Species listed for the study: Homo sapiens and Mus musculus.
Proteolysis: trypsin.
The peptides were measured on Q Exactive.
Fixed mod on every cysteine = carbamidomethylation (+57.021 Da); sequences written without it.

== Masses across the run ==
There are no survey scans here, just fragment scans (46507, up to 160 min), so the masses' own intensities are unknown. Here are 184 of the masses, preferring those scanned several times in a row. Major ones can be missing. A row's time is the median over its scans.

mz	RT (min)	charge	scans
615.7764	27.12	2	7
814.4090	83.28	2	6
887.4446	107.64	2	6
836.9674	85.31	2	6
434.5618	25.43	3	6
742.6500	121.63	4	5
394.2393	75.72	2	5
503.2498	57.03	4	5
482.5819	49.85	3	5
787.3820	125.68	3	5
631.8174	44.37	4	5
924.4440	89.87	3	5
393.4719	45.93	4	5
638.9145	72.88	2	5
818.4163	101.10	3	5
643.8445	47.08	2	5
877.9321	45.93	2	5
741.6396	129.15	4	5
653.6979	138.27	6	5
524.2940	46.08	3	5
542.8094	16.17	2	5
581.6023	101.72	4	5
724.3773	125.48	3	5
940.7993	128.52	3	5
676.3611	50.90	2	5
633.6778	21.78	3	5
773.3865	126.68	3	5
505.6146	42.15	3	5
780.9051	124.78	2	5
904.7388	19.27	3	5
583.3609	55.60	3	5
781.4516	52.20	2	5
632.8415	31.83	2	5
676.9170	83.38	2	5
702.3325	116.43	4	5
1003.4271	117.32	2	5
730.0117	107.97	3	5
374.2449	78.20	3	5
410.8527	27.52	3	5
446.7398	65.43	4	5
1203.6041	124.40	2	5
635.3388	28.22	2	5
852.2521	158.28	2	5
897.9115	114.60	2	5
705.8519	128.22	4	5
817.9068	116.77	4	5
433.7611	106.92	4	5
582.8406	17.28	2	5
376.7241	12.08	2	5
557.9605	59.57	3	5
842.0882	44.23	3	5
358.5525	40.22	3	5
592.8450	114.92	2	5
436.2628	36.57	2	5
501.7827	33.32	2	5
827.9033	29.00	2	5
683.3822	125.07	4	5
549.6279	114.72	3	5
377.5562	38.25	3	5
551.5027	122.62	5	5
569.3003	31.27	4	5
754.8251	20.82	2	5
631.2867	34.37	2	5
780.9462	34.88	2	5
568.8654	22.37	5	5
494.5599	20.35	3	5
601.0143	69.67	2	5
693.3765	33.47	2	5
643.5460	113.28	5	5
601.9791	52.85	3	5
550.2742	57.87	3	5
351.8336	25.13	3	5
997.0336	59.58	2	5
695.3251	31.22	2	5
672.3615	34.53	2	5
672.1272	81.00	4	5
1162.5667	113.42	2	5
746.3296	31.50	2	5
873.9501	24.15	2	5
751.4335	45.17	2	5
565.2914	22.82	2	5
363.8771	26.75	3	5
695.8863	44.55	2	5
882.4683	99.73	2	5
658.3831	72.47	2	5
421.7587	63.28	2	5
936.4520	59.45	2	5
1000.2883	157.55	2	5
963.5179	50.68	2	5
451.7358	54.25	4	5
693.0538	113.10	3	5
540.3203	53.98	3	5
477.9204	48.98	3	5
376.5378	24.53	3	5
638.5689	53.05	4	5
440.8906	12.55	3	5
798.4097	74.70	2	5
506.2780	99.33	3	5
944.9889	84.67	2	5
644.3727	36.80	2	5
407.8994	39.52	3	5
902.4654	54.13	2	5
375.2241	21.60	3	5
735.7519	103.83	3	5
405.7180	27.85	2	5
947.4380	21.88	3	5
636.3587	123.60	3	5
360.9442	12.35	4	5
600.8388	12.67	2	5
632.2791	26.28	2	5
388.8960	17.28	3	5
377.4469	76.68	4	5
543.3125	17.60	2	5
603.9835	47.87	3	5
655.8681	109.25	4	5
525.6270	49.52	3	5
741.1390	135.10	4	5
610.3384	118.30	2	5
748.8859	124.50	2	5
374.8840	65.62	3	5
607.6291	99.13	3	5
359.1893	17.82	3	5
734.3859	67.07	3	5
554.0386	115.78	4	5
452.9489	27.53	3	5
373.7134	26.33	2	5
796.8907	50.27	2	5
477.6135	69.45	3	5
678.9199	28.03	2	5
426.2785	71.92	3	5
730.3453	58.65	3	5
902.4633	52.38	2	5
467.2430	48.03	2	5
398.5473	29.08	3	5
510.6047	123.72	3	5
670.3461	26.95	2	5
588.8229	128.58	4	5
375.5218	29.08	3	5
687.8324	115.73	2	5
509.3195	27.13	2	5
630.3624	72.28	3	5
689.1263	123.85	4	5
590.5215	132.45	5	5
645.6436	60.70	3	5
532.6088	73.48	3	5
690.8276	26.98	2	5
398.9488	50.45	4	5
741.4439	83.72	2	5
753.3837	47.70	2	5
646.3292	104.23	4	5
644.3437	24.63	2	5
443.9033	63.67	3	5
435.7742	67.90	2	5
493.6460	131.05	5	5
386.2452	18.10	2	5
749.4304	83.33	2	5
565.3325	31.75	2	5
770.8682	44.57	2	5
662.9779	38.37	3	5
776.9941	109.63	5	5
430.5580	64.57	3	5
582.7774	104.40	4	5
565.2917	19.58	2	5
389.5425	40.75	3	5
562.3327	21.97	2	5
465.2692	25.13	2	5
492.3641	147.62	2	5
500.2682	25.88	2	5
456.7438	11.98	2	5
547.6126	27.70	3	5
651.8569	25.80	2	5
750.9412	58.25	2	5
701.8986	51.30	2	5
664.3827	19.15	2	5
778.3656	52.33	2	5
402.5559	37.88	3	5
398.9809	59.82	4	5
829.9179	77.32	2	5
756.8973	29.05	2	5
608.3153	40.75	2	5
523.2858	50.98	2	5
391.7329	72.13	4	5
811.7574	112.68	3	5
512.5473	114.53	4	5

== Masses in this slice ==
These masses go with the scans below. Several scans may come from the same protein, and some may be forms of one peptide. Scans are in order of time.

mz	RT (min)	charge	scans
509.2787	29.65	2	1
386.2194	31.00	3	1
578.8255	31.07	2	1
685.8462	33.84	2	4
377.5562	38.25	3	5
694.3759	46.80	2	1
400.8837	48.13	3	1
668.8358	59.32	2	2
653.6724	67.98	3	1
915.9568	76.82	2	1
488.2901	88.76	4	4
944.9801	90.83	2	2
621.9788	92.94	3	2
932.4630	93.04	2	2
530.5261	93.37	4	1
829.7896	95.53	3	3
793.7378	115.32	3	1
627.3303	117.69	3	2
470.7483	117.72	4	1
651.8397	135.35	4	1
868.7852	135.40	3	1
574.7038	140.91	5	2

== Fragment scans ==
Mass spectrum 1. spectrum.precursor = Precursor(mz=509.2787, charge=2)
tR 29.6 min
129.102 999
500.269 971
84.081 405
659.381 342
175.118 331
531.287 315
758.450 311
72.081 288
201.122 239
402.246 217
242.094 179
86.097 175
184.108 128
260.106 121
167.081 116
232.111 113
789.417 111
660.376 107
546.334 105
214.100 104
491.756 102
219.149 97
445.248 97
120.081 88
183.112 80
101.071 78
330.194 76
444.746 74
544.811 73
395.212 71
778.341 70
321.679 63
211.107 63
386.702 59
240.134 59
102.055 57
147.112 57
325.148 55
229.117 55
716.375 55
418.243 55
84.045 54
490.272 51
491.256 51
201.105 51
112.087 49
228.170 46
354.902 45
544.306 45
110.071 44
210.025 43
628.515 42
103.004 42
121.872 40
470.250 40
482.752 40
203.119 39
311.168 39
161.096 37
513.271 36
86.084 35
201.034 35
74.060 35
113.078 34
Peaks accounted for: 175.12 is y1 +R; 402.25 is y4 +GGI; 531.29 is y5 +E; 659.38 is y6 +K; 330.19 is y6^2+; 758.45 is y7 +V; 445.25 is y8^2+ +M; 260.11 is b2 +QM; 513.27 is y5-H2O; 321.68 is y6-NH3^2+; 242.09 is b2-H2O; 101.07 is a1; 232.11 is a2; 500.27 is parent-H2O^2+; 228.17 is internal-VK; 72.08 is imm V; 84.05 is imm E-H2O; 84.08 is imm K-NH3; 86.10 is imm L/I; 102.06 is imm E; 112.09 is imm R-NH3
Possible sequences:
* QMVKEGGIR [almost certain, 99%]

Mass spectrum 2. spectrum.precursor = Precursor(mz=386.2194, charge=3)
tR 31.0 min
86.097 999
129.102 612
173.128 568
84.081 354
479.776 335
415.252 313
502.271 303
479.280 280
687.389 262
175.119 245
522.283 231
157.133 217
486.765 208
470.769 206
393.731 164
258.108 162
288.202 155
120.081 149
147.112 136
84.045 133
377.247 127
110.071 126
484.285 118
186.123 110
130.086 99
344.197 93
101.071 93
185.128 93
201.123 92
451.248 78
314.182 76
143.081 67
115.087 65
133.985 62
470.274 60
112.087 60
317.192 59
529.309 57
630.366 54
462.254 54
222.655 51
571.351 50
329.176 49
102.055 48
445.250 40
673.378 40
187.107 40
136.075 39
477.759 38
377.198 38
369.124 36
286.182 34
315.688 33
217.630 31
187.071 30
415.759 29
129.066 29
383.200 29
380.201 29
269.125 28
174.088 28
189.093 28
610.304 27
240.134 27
Peaks accounted for: 175.12 is y1 +R; 445.25 is y4 +AAQ; 502.27 is y5 +G; 630.37 is y6 +K; 315.69 is y6^2+; 687.39 is y7 +G; 344.20 is y7^2+; 393.73 is y8^2+ +V; 451.25 is y9^2+ +D; 486.77 is y10^2+ +A; 522.28 is y11^2+ +A; 185.13 is b2 +LA; 477.76 is y10-H2O^2+; 157.13 is a2; 258.11 is internal-AAD; 314.18 is internal-GKGA; 84.05 is imm Q-NH3; 84.08 is imm K-NH3; 86.10 is imm L/I; 101.07 is imm Q; 112.09 is imm R-NH3
Possible sequences:
* LAADVGKGAAQR [almost certain, 99%]

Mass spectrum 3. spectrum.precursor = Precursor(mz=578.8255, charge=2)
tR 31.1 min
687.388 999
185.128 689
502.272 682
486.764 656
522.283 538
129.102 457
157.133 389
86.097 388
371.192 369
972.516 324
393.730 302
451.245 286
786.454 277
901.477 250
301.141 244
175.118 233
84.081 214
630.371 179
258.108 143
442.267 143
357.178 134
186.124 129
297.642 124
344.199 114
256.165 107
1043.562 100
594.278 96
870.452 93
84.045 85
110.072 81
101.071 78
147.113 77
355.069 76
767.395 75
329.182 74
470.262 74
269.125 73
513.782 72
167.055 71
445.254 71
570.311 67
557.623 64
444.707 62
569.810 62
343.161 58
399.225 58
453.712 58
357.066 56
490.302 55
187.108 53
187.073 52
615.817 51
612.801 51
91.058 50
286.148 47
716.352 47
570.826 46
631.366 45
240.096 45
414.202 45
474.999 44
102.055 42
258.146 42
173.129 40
Same neutral mass as scan 2, at another charge and at about the same time. Shared peaks include scan 2's y5, y6, y7, y7^2+, y8^2+, y9^2+, y10^2+ and y11^2+.
Peaks accounted for: 175.12 is y1 +R; 445.25 is y4 +AAQ; 502.27 is y5 +G; 630.37 is y6 +K; 687.39 is y7 +G; 344.20 is y7^2+; 786.45 is y8 +V; 393.73 is y8^2+; 901.48 is y9 +D; 451.25 is y9^2+; 972.52 is y10 +A; 486.76 is y10^2+; 1043.56 is y11 +A; 522.28 is y11^2+; 185.13 is b2 +LA; 256.17 is b3 +A; 371.19 is b4 +D; 470.26 is b5 +V; 286.15 is y2-NH3; 157.13 is a2; 442.27 is a5; 569.81 is parent-H2O^2+; 570.31 is parent-NH3^2+; 186.12 is internal-GK; 187.07 is internal-AD; 258.11 is internal-AAD; 343.16 is internal-ADVG; 357.18 is internal-AADV; 84.05 is imm Q-NH3; 84.08 is imm K-NH3; 86.10 is imm L/I; 101.07 is imm Q
Possible sequences:
* LAADVGKGAAQR [almost certain, 99%]

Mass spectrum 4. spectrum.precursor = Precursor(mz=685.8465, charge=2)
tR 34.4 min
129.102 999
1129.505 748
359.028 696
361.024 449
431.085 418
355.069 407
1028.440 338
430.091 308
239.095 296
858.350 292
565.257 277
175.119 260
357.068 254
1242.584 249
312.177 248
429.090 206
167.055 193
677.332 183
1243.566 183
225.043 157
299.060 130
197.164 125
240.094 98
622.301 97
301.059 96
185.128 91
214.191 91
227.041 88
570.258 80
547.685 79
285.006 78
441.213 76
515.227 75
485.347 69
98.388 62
Peaks accounted for: 175.12 is y1 +R; 312.18 is y2 +H; 441.21 is y3 +E; 570.26 is y4 +E; 858.35 is y6 +CQ; 1028.44 is y8 +GL; 1129.51 is y9 +T; 565.26 is y9^2+; 1242.58 is y10 +I; 214.19 is a2; 677.33 is parent-NH3^2+
Possible sequences:
* KITGLCQEEHR [almost certain, 99%]

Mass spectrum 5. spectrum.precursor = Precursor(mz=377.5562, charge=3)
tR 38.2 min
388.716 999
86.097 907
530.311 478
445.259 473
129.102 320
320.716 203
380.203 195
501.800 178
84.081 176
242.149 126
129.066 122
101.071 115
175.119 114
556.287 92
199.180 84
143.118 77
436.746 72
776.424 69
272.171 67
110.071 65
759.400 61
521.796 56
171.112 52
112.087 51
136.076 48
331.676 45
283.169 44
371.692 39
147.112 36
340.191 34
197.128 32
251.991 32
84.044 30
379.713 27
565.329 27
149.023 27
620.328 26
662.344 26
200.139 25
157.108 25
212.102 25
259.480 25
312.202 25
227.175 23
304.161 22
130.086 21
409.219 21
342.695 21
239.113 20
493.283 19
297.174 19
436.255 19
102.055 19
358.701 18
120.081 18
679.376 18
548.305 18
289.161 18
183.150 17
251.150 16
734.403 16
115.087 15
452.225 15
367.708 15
Peaks accounted for: 175.12 is y1 +R; 272.17 is y2 +P; 565.33 is y4 +HR; 283.17 is y4^2+; 679.38 is y5 +N; 340.19 is y5^2+; 776.42 is y6 +P; 388.72 is y6^2+; 445.26 is y7^2+ +L; 297.17 is y7^3+; 501.80 is y8^2+ +L; 530.31 is y9^2+ +G; 129.07 is b2 +AG; 242.15 is b3 +L; 157.11 is y1-H2O; 548.31 is y4-NH3; 662.34 is y5-NH3; 331.68 is y5-NH3^2+; 759.40 is y6-NH3; 380.20 is y6-NH3^2+; 436.75 is y7-NH3^2+; 493.28 is y8-NH3^2+; 521.80 is y9-NH3^2+; 101.07 is a2; 143.12 is internal-GL-CO; 171.11 is internal-GL; 199.18 is internal-LL-CO; 212.10 is internal-PN; 227.18 is internal-LL; 86.10 is imm L/I; 110.07 is imm H; 112.09 is imm R-NH3
Possible sequences:
* AGLLPNHRPR [almost certain, 99%]

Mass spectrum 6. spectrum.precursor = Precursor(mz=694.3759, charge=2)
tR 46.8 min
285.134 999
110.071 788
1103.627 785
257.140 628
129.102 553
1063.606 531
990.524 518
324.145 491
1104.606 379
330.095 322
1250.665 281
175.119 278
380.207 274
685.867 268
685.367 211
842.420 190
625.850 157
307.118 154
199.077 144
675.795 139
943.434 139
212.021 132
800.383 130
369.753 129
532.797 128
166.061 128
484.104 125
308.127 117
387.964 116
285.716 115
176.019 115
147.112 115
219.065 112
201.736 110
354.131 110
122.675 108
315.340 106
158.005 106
Peaks accounted for: 175.12 is y1 +R; 990.52 is y9; 1103.63 is y10 +L; 1250.67 is y11 +F; 625.85 is y11^2+; 285.13 is b2 +HF; 380.21 is b3-H2O; 257.14 is a2; 685.37 is parent-H2O^2+; 685.87 is parent-NH3^2+; 110.07 is imm H
Possible sequences:
* HFLSGSKQQLSR [highly likely, 90%]

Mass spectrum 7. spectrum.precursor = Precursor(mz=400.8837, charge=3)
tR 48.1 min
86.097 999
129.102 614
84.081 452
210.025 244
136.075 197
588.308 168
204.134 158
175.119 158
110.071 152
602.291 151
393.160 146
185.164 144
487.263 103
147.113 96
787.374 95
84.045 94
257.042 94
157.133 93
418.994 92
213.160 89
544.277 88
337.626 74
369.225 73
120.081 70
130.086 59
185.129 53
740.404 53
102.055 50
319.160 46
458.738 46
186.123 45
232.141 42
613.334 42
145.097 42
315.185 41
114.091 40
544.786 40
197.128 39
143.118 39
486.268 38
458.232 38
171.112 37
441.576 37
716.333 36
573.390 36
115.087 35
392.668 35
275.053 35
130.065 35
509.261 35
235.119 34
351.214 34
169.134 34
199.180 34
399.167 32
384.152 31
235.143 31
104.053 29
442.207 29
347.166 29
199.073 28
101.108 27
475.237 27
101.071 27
Peaks accounted for: 147.11 is y1 +K; 204.13 is y2 +G; 319.16 is y3 +D; 602.29 is y5 +PW; 716.33 is y6 +N; 787.37 is y7 +A; 458.23 is y8^2+ +K; 544.28 is y10^2+ +AT; 185.13 is b2 +IA; 129.10 is y1-H2O; 130.09 is y1-NH3; 186.12 is y2-H2O; 157.13 is a2; 399.17 is internal-PWD; 84.08 is imm K-NH3; 86.10 is imm L/I; 101.11 is imm K
Possible sequences:
* IATKANPWDGK [almost certain, 99%]

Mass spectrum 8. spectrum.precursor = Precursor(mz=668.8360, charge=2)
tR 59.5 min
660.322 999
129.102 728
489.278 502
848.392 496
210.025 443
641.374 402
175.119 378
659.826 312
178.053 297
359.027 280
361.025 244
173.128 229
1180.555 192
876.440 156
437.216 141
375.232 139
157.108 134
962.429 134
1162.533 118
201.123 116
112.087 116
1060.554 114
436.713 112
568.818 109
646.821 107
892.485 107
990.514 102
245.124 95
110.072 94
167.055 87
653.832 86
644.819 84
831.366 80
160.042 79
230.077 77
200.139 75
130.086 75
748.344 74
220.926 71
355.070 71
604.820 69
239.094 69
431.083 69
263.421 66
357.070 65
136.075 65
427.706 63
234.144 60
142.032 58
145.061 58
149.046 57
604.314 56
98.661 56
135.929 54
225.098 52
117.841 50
Peaks accounted for: 175.12 is y1 +R; 375.23 is y3 +IS; 489.28 is y4 +N; 604.31 is y5 +D; 1180.56 is y11; 848.39 is b8; 962.43 is b9 +N; 1162.53 is b11 +IS; 157.11 is y1-H2O; 245.12 is y2-NH3; 831.37 is b8-NH3; 659.83 is parent-H2O^2+; 660.32 is parent-NH3^2+; 112.09 is imm R-NH3
Possible sequences:
* RSSGMTLDNISR [highly likely, 85%]
* other [less likely, 15%]

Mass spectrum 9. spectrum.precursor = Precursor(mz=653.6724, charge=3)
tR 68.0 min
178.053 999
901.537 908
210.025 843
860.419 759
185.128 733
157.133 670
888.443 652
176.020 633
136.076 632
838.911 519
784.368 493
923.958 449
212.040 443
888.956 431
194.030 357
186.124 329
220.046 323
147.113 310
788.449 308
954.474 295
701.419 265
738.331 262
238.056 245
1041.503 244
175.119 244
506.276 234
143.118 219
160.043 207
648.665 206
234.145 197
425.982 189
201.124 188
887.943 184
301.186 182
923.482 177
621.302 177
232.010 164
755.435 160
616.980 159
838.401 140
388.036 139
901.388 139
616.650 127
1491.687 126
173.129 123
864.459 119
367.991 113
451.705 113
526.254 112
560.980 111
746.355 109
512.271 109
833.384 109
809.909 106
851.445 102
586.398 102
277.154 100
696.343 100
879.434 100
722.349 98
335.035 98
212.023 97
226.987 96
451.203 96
Peaks accounted for: 147.11 is y1 +K; 506.28 is y4 +CAK; 621.30 is y5 +D; 784.37 is y6 +Y; 954.47 is y8 +GI; 1041.50 is y9 +S; 809.91 is y14^2+; 838.40 is y15^2+ +G; 887.94 is y16^2+ +V; 185.13 is b2 +LA; 755.44 is b8; 879.43 is y7-H2O; 157.13 is a2; 136.08 is imm Y
Possible sequences:
* LAVGKTGQYSGIYDCAKK [almost certain, 99%]

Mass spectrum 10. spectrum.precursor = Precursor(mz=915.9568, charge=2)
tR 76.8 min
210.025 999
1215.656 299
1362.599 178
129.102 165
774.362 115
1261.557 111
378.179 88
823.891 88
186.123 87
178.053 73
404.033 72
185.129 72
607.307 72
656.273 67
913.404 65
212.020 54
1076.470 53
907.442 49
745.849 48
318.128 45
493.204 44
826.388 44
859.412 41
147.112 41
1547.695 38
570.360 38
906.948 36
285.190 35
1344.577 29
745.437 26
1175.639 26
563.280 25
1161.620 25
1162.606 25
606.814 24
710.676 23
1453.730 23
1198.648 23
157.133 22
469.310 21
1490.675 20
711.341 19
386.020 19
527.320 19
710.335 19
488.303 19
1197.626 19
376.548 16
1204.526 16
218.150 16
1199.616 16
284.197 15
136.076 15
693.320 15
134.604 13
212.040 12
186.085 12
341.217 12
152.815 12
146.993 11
Relative to scan 9, this peptide measures about 128.10 Da lighter. Recurring here: scan 9's b2 and y1. Shifted by that mass: scan 9's y4 to 378.18 (y3 here), y5 to 493.20 (y4 here), y6 to 656.27 (y5 here), y8 to 826.39 (y7 here), y9 to 913.40 (y8 here).
Peaks accounted for: 147.11 is y1 +K; 218.15 is y2 +A; 378.18 is y3 +C; 493.20 is y4 +D; 656.27 is y5 +Y; 826.39 is y7 +GI; 913.40 is y8 +S; 1076.47 is y9 +Y; 1204.53 is y10 +Q; 1261.56 is y11 +G; 1362.60 is y12 +T; 1490.68 is y13 +K; 745.85 is y13^2+; 1547.70 is y14 +G; 774.36 is y14^2+; 823.89 is y15^2+ +V; 859.41 is y16^2+ +A; 185.13 is b2 +LA; 284.20 is b3 +V; 341.22 is b4 +G; 469.31 is b5 +K; 570.36 is b6 +T; 1175.64 is b12; 1453.73 is b14 +YD; 129.10 is y1-H2O; 1344.58 is y12-H2O; 157.13 is a2; 906.95 is parent-H2O^2+; 907.44 is parent-NH3^2+; 285.19 is internal-VGK; 136.08 is imm Y
Possible sequences:
* LAVGKTGQYSGIYDCAK [almost certain, 99%]

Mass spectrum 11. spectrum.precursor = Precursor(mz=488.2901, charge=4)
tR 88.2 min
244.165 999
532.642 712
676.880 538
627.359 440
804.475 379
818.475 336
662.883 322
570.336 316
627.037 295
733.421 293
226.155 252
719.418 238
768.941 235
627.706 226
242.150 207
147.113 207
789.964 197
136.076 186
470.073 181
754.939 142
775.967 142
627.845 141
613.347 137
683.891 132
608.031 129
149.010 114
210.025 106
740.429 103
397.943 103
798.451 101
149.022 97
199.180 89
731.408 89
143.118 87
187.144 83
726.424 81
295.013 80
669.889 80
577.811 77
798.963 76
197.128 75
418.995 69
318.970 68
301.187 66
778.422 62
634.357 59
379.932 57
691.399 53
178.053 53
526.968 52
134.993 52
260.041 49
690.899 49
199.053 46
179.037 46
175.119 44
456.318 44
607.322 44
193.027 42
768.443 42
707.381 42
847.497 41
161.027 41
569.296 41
Peaks accounted for: 147.11 is y1 +K; 244.17 is y2 +P; 532.64 is y14^3+; 570.34 is y15^3+ +L; 608.03 is y16^3+ +L; 627.04 is y17^3+ +G; 242.15 is b3 +AGL; 226.16 is y2-H2O
Possible sequences:
* AGLLPNHRPRLPEGVVPK [almost certain, 99%]

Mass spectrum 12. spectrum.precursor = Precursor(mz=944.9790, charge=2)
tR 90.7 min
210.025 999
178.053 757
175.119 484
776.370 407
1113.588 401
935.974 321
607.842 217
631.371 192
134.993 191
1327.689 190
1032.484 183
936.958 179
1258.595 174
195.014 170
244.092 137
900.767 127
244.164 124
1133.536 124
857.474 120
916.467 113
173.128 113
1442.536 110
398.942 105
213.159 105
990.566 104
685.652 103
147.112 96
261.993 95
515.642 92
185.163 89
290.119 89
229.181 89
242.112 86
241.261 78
Peaks accounted for: 175.12 is y1 +R; 631.37 is y5; 857.47 is y7 +PE; 1113.59 is y10 +AGQ; 1327.69 is y12 +VD; 776.37 is b8; 1032.48 is b11 +AGQ; 1258.60 is b13 +PE; 935.97 is parent-H2O^2+; 244.09 is internal-DAG
Possible sequences:
* SGFGGRVDAGQPELLTER [highly likely, 90%]

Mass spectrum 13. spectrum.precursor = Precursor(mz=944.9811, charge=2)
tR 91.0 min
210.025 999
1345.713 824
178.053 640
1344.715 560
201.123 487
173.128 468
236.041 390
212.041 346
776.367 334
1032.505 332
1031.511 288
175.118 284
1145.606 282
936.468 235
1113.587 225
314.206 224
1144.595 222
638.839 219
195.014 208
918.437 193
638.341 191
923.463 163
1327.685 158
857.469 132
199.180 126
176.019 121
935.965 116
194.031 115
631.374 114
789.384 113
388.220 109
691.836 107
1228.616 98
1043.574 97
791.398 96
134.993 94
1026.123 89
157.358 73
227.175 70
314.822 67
The same precursor as scan 12 and at about the same time. The peaks in common include that scan's b8, y1, y5, y7, y10 and y12.
Peaks accounted for: 175.12 is y1 +R; 631.37 is y5; 857.47 is y7 +PE; 1113.59 is y10 +AGQ; 1228.62 is y11 +D; 1327.69 is y12 +V; 776.37 is b8; 935.97 is parent-H2O^2+; 936.47 is parent-NH3^2+
Possible sequences:
* SGFGGRVDAGQPELLTER [highly likely, 90%]

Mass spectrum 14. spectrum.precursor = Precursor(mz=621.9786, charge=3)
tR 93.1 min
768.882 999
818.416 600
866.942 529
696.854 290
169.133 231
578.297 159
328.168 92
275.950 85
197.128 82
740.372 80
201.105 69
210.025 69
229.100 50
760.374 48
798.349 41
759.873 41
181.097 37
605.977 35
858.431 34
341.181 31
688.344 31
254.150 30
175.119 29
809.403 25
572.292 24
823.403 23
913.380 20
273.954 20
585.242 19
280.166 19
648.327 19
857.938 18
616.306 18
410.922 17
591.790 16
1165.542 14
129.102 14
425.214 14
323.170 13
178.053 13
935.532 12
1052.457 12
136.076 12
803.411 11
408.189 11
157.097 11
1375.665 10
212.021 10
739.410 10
Peaks accounted for: 175.12 is y1 +R; 425.21 is y3 +YS; 585.24 is y4 +C; 798.35 is y6 +NV; 913.38 is y7 +D; 591.79 is y9^2+ +LR; 648.33 is y10^2+ +L; 696.85 is y11^2+ +P; 740.37 is y12^2+ +S; 768.88 is y13^2+ +G; 818.42 is y14^2+ +V; 866.94 is y15^2+ +P; 578.30 is y15^3+; 229.10 is b2 +MP; 328.17 is b3 +V; 408.19 is y3-NH3; 1052.46 is y8-NH3; 1165.54 is y9-NH3; 1375.67 is y11-NH3; 688.34 is y11-NH3^2+; 759.87 is y13-H2O^2+; 760.37 is y13-NH3^2+; 809.40 is y14-H2O^2+; 857.94 is y15-H2O^2+; 858.43 is y15-NH3^2+; 201.11 is a2; 616.31 is parent-NH3^3+; 129.10 is internal-VG-CO; 157.10 is internal-VG; 169.13 is internal-PV-CO; 197.13 is internal-PV; 254.15 is internal-PVG; 341.18 is internal-PVGS; 136.08 is imm Y
Possible sequences:
* MPVGSPLLRDNVCYSR [almost certain, 99%]

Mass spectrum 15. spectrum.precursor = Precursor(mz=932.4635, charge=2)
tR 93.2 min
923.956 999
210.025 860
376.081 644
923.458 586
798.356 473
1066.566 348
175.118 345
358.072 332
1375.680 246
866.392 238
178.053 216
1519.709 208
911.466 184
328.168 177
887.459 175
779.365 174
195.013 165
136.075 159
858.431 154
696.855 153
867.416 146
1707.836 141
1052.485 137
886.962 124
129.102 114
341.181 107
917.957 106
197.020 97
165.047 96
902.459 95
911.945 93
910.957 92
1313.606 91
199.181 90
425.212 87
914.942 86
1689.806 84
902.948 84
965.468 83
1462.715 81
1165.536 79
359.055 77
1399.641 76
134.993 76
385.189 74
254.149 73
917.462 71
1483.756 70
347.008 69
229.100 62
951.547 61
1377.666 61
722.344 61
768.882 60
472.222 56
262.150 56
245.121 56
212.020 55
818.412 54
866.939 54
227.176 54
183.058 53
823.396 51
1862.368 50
Same neutral mass as scan 14, in a different charge state and at about the same time. Recurring here: scan 14's b3, y1, y3, y6, y11^2+, y13^2+, y14^2+ and y15^2+.
Peaks accounted for: 175.12 is y1 +R; 262.15 is y2 +S; 425.21 is y3 +Y; 798.36 is y6 +NVC; 696.86 is y11^2+; 768.88 is y13^2+ +GS; 818.41 is y14^2+ +V; 866.94 is y15^2+ +P; 229.10 is b2 +MP; 328.17 is b3 +V; 385.19 is b4 +G; 472.22 is b5 +S; 951.55 is b9; 1066.57 is b10 +D; 1689.81 is b15; 245.12 is y2-NH3; 1165.54 is y9-NH3; 1375.68 is y11-NH3; 1462.72 is y12-NH3; 858.43 is y15-NH3^2+; 923.46 is parent-H2O^2+; 923.96 is parent-NH3^2+; 199.18 is internal-LL-CO; 227.18 is internal-LL; 254.15 is internal-PVG; 341.18 is internal-PVGS; 136.08 is imm Y
Possible sequences:
* MPVGSPLLRDNVCYSR [almost certain, 99%]

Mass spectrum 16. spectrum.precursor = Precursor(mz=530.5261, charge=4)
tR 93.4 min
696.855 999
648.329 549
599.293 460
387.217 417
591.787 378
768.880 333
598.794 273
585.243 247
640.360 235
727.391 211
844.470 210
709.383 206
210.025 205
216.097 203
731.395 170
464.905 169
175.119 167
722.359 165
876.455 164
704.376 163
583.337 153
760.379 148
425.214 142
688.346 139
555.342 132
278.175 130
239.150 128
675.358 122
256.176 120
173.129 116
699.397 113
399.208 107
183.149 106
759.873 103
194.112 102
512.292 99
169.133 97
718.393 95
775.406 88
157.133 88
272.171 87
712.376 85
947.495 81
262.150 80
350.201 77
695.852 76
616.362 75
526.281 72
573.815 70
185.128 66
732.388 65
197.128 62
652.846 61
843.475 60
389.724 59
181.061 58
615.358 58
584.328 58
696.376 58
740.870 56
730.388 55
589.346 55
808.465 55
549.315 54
Compared with scan 14, this peptide measures about 255.16 Da heavier. Shared peaks include scan 14's y1, y3, y4, y9^2+, y10^2+, y11^2+ and y13^2+. Moved by the same mass: that scan's b3 to 583.34 (b5 here).
Peaks accounted for: 175.12 is y1 +R; 262.15 is y2 +S; 425.21 is y3 +Y; 585.24 is y4 +C; 591.79 is y9^2+; 648.33 is y10^2+ +L; 696.86 is y11^2+ +P; 464.91 is y11^3+; 768.88 is y13^2+ +GS; 256.18 is b2 +VR; 387.22 is b3 +M; 194.11 is b3^2+; 583.34 is b5 +PV; 640.36 is b6 +G; 727.39 is b7 +S; 718.39 is b13^2+; 512.29 is b14^3+ +V; 688.35 is y11-NH3^2+; 759.87 is y13-H2O^2+; 239.15 is b2-NH3; 709.38 is b7-H2O; 555.34 is a5; 699.40 is a7; 169.13 is internal-PV-CO; 197.13 is internal-PV; 760.38 is y13-H2O^2+ iso1
Possible sequences:
* VRMPVGSPLLRDNVCYSR [almost certain, 99%]

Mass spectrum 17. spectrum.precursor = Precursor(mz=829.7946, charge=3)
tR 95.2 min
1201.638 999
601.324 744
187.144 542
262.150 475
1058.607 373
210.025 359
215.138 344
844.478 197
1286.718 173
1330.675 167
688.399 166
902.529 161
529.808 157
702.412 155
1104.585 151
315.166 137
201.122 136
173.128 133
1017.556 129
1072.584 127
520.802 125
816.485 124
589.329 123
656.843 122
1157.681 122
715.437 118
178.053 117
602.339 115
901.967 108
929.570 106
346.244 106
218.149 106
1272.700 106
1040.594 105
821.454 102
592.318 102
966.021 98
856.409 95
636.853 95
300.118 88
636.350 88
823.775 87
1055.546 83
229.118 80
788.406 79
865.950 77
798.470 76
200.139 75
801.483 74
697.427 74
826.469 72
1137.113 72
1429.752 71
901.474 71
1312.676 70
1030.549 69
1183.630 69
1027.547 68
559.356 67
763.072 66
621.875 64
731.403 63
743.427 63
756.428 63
Peaks accounted for: 218.15 is y2 +AK; 346.24 is y3 +K; 559.36 is y5 +NV; 688.40 is y6 +E; 801.48 is y7 +I; 902.53 is y8 +T; 1017.56 is y9 +D; 1104.59 is y10 +S; 1201.64 is y11 +P; 601.32 is y11^2+; 1330.68 is y12 +E; 1429.75 is y13 +V; 1137.11 is y21^2+; 215.14 is b2 +TL; 715.44 is b7; 816.49 is b8 +T; 929.57 is b9 +L; 1058.61 is b10 +E; 529.81 is b10^2+; 1157.68 is b11 +V; 1286.72 is b12 +E; 200.14 is y2-H2O; 201.12 is y2-NH3; 1183.63 is y11-H2O; 592.32 is y11-H2O^2+; 1312.68 is y12-H2O; 656.84 is y12-H2O^2+; 697.43 is b7-H2O; 798.47 is b8-H2O; 1040.59 is b10-H2O; 520.80 is b10-H2O^2+; 187.14 is a2; 229.12 is internal-EV; 300.12 is internal-PSD
Possible sequences:
* TLTGKTITLEVEPSDTIENVKAK [highly likely, 90%]
Looks chimeric with: SLNLEKAGVDTSPDTQKILVDSR/3 at m/z 829.44, with 262.15 is y2; 315.17 is b3; 589.33 is y5; 702.41 is y6; 756.43 is b7; 1027.55 is b10

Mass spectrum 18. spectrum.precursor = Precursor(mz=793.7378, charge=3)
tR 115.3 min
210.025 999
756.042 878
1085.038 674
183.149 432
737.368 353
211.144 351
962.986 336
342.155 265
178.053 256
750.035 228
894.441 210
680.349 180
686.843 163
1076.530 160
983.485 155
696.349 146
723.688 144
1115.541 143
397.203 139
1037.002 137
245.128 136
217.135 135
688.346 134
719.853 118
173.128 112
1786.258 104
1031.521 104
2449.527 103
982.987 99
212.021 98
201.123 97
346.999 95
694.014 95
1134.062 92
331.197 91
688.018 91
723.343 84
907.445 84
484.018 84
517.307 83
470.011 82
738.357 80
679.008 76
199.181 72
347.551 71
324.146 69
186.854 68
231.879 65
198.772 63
Peaks accounted for: 342.16 is y2 +HW; 696.35 is y6; 397.20 is y7^2+ +P; 894.44 is y8 +T; 1085.04 is y19^2+; 723.69 is y19^3+; 756.04 is y20^3+ +P; 211.14 is b2 +IP; 962.99 is b18^2+; 324.15 is y2-H2O; 1076.53 is y19-NH3^2+; 183.15 is a2
Possible sequences:
* IPPFSLESNKDEKTPPSGLHW [highly likely, 90%]

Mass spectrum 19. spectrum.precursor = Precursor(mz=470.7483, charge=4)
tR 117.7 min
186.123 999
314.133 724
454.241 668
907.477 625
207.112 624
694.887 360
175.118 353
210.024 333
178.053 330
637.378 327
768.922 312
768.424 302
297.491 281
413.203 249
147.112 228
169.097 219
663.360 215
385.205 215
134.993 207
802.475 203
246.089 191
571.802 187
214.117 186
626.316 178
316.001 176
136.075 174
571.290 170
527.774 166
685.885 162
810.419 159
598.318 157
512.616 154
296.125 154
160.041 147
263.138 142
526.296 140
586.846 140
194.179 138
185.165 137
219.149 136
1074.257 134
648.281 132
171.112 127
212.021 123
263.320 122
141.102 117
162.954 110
Peaks accounted for: 147.11 is y1 +K; 526.30 is y4 +EHL; 663.36 is y5 +H; 810.42 is y6 +F; 907.48 is y7 +P; 454.24 is y7^2+; 527.77 is y8^2+ +F; 571.29 is y9^2+ +S; 214.12 is b2 +NV; 626.32 is b6; 186.12 is a2; 598.32 is a6; 296.13 is internal-PTD-H2O; 314.13 is internal-PTD; 413.20 is internal-VPTD
Possible sequences:
* NVPTDVLSFPFHEHLK [almost certain, 99%]

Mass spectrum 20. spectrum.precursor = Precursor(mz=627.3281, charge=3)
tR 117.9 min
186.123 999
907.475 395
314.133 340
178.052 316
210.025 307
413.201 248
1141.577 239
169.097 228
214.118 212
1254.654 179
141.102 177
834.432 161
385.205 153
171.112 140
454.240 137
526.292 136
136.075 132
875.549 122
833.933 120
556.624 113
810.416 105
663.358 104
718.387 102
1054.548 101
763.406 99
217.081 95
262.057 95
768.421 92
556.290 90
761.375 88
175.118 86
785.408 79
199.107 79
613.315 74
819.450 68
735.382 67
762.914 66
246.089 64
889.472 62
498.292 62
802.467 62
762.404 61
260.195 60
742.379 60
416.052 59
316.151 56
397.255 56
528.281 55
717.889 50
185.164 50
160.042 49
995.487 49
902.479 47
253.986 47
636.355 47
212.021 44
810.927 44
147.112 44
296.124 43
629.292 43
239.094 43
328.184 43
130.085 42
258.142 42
The same neutral mass as scan 19, in a different charge state and at about the same time. The peaks in common include scan 19's b2, y1, y4, y5, y6, y7 and y7^2+.
Peaks accounted for: 147.11 is y1 +K; 260.20 is y2 +L; 397.26 is y3 +H; 526.29 is y4 +E; 663.36 is y5 +H; 810.42 is y6 +F; 907.48 is y7 +P; 454.24 is y7^2+; 1054.55 is y8 +F; 1141.58 is y9 +S; 1254.65 is y10 +L; 785.41 is y13^2+ +TDV; 833.93 is y14^2+ +P; 556.29 is y14^3+; 214.12 is b2 +NV; 130.09 is y1-NH3; 889.47 is y7-H2O; 186.12 is a2; 171.11 is internal-PT-CO; 199.11 is internal-PT; 217.08 is internal-TD; 296.12 is internal-PTD-H2O; 314.13 is internal-PTD; 316.15 is internal-TDV; 328.18 is internal-DVL; 413.20 is internal-VPTD; 613.32 is internal-PTDVLS; 761.38 is internal-PFHEHL; 556.62 is y14^3+ iso1; 834.43 is y14^2+ iso1
Possible sequences:
* NVPTDVLSFPFHEHLK [almost certain, 99%]

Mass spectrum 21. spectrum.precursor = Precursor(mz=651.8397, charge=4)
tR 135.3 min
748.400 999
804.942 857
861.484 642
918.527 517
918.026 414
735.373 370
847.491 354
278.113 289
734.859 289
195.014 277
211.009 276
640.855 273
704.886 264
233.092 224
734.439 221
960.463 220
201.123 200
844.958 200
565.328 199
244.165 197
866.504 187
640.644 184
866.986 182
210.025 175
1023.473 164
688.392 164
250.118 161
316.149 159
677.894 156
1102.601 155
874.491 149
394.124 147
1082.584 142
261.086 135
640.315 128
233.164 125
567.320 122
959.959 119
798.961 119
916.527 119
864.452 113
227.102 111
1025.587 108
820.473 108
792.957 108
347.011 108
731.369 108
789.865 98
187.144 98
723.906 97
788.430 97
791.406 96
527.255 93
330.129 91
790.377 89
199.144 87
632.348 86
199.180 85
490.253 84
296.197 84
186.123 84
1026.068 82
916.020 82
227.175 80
Peaks accounted for: 864.45 is y8; 567.32 is y10^2+ +IR; 640.86 is y11^2+ +F; 704.89 is y12^2+ +Q; 748.40 is y13^2+ +S; 804.94 is y14^2+ +L; 861.48 is y15^2+ +L; 918.03 is y16^2+ +L; 1082.58 is y19^2+ +DDV; 278.11 is b2 +YN; 632.35 is y11-NH3^2+; 261.09 is b2-NH3; 250.12 is a2; 330.13 is internal-DDV; 394.12 is internal-YDD; 918.53 is y16^2+ iso1
Possible sequences:
* YNYDDVLLLSQFIRPHGGMLPR [highly likely, 90%]

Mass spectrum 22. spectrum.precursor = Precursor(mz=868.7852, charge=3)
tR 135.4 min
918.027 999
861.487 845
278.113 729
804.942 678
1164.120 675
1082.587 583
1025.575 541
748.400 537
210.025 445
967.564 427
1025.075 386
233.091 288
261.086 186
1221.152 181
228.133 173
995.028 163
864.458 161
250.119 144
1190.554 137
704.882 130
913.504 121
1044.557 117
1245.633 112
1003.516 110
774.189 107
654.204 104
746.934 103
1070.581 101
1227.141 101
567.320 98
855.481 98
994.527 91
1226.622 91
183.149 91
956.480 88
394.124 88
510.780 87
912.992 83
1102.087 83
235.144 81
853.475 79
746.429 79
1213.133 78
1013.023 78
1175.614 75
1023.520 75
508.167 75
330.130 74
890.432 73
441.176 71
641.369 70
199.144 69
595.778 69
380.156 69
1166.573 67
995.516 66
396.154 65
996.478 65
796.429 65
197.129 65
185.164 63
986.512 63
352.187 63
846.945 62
Same neutral mass as scan 21, in a different charge state and at about the same time. Shared peaks include scan 21's y8, y10^2+, y12^2+, y13^2+, y14^2+, y15^2+, y16^2+ and y19^2+.
Peaks accounted for: 864.46 is y8; 510.78 is y9^2+ +R; 567.32 is y10^2+ +I; 704.88 is y12^2+ +QF; 748.40 is y13^2+ +S; 804.94 is y14^2+ +L; 861.49 is y15^2+ +L; 918.03 is y16^2+ +L; 967.56 is y17^2+ +V; 1025.08 is y18^2+ +D; 1082.59 is y19^2+ +D; 1164.12 is y20^2+ +Y; 1221.15 is y21^2+ +N; 278.11 is b2 +YN; 441.18 is b3 +Y; 796.43 is y14-NH3^2+; 261.09 is b2-NH3; 654.20 is b5-NH3; 250.12 is a2; 330.13 is internal-DDV; 394.12 is internal-YDD; 508.17 is internal-NYDD; 1025.58 is y18^2+ iso1
Possible sequences:
* YNYDDVLLLSQFIRPHGGMLPR [almost certain, 99%]

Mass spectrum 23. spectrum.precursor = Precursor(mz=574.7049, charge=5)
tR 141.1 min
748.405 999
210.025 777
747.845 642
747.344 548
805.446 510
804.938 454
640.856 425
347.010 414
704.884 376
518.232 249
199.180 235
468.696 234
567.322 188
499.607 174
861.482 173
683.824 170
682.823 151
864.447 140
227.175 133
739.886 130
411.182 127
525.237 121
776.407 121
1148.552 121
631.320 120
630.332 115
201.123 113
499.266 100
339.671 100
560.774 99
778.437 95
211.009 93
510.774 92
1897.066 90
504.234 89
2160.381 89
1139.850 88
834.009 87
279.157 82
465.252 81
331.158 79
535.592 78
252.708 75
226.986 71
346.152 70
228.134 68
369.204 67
Relative to scan 22, the neutral mass is about 265.15 Da heavier. Recurring here: scan 22's y8, y9^2+, y10^2+, y12^2+, y13^2+, y14^2+ and y15^2+.
Peaks accounted for: 630.33 is y6; 864.45 is y8 +PH; 510.77 is y9^2+ +R; 567.32 is y10^2+ +I; 640.86 is y11^2+ +F; 704.88 is y12^2+ +Q; 748.41 is y13^2+ +S; 499.27 is y13^3+; 804.94 is y14^2+ +L; 861.48 is y15^2+ +L; 776.41 is y20^3+; 411.18 is b6^2+; 468.70 is b7^2+ +D; 518.23 is b8^2+ +V; 1148.55 is b9 +L; 631.32 is b10^2+ +L; 739.89 is y13-NH3^2+; 199.18 is internal-LL-CO; 201.12 is internal-LS; 227.18 is internal-LL; 805.45 is y14^2+ iso1
Possible sequences:
* HKYNYDDVLLLSQFIRPHGGMLPR [almost certain, 99%]

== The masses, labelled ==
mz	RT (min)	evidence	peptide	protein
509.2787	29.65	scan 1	QMVKEGGIR	SLC25A24
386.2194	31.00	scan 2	LAADVGKGAAQR	SLC25A4
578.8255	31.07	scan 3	LAADVGKGAAQR	SLC25A4
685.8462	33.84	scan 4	KITGLCQEEHR	MRPS18A
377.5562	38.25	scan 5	AGLLPNHRPR	MRPS18A
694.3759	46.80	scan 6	HFLSGSKQQLSR	POLG2
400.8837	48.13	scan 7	IATKANPWDGK	AKR7A2
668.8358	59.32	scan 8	RSSGMTLDNISR	COQ7
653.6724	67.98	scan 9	LAVGKTGQYSGIYDCAKK	SLC25A24
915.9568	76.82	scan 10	LAVGKTGQYSGIYDCAK	SLC25A24
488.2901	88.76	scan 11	AGLLPNHRPRLPEGVVPK	MRPS18A
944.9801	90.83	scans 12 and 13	SGFGGRVDAGQPELLTER	POLG2
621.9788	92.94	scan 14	MPVGSPLLRDNVCYSR	MRPS18A
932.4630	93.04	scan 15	MPVGSPLLRDNVCYSR	MRPS18A
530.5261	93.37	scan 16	VRMPVGSPLLRDNVCYSR	MRPS18A
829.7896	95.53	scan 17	TLTGKTITLEVEPSDTIENVKAK	UBA52 (or a close relative)
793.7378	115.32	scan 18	IPPFSLESNKDEKTPPSGLHW	POLDIP2
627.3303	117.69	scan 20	NVPTDVLSFPFHEHLK	YBEY
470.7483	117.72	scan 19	NVPTDVLSFPFHEHLK	YBEY
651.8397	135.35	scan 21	YNYDDVLLLSQFIRPHGGMLPR	MRPS18A
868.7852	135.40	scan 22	YNYDDVLLLSQFIRPHGGMLPR	MRPS18A
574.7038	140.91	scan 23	HKYNYDDVLLLSQFIRPHGGMLPR	MRPS18A

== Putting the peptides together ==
- Scans 1, 9 and 10: 3 peptides of Mitochondrial adenyl nucleotide antiporter SLC25A24 (SLC25A24, Q6NUK1). These scans cover residues 240-248 and 316-333 of its 477 residues.
- Scans 4, 5, 11, 14, 15, 16, 21, 22 and 23: 7 peptides of Large ribosomal subunit protein mL66 (MRPS18A, Q9NVS2). These scans cover residues 79-113, 125-142 and 172-189 of its 196 residues.
- Scans 6, 12 and 13: 2 peptides of DNA polymerase subunit gamma-2 (POLG2, Q9UHN1). These scans cover residues 19-36 and 77-88 of its 485 residues.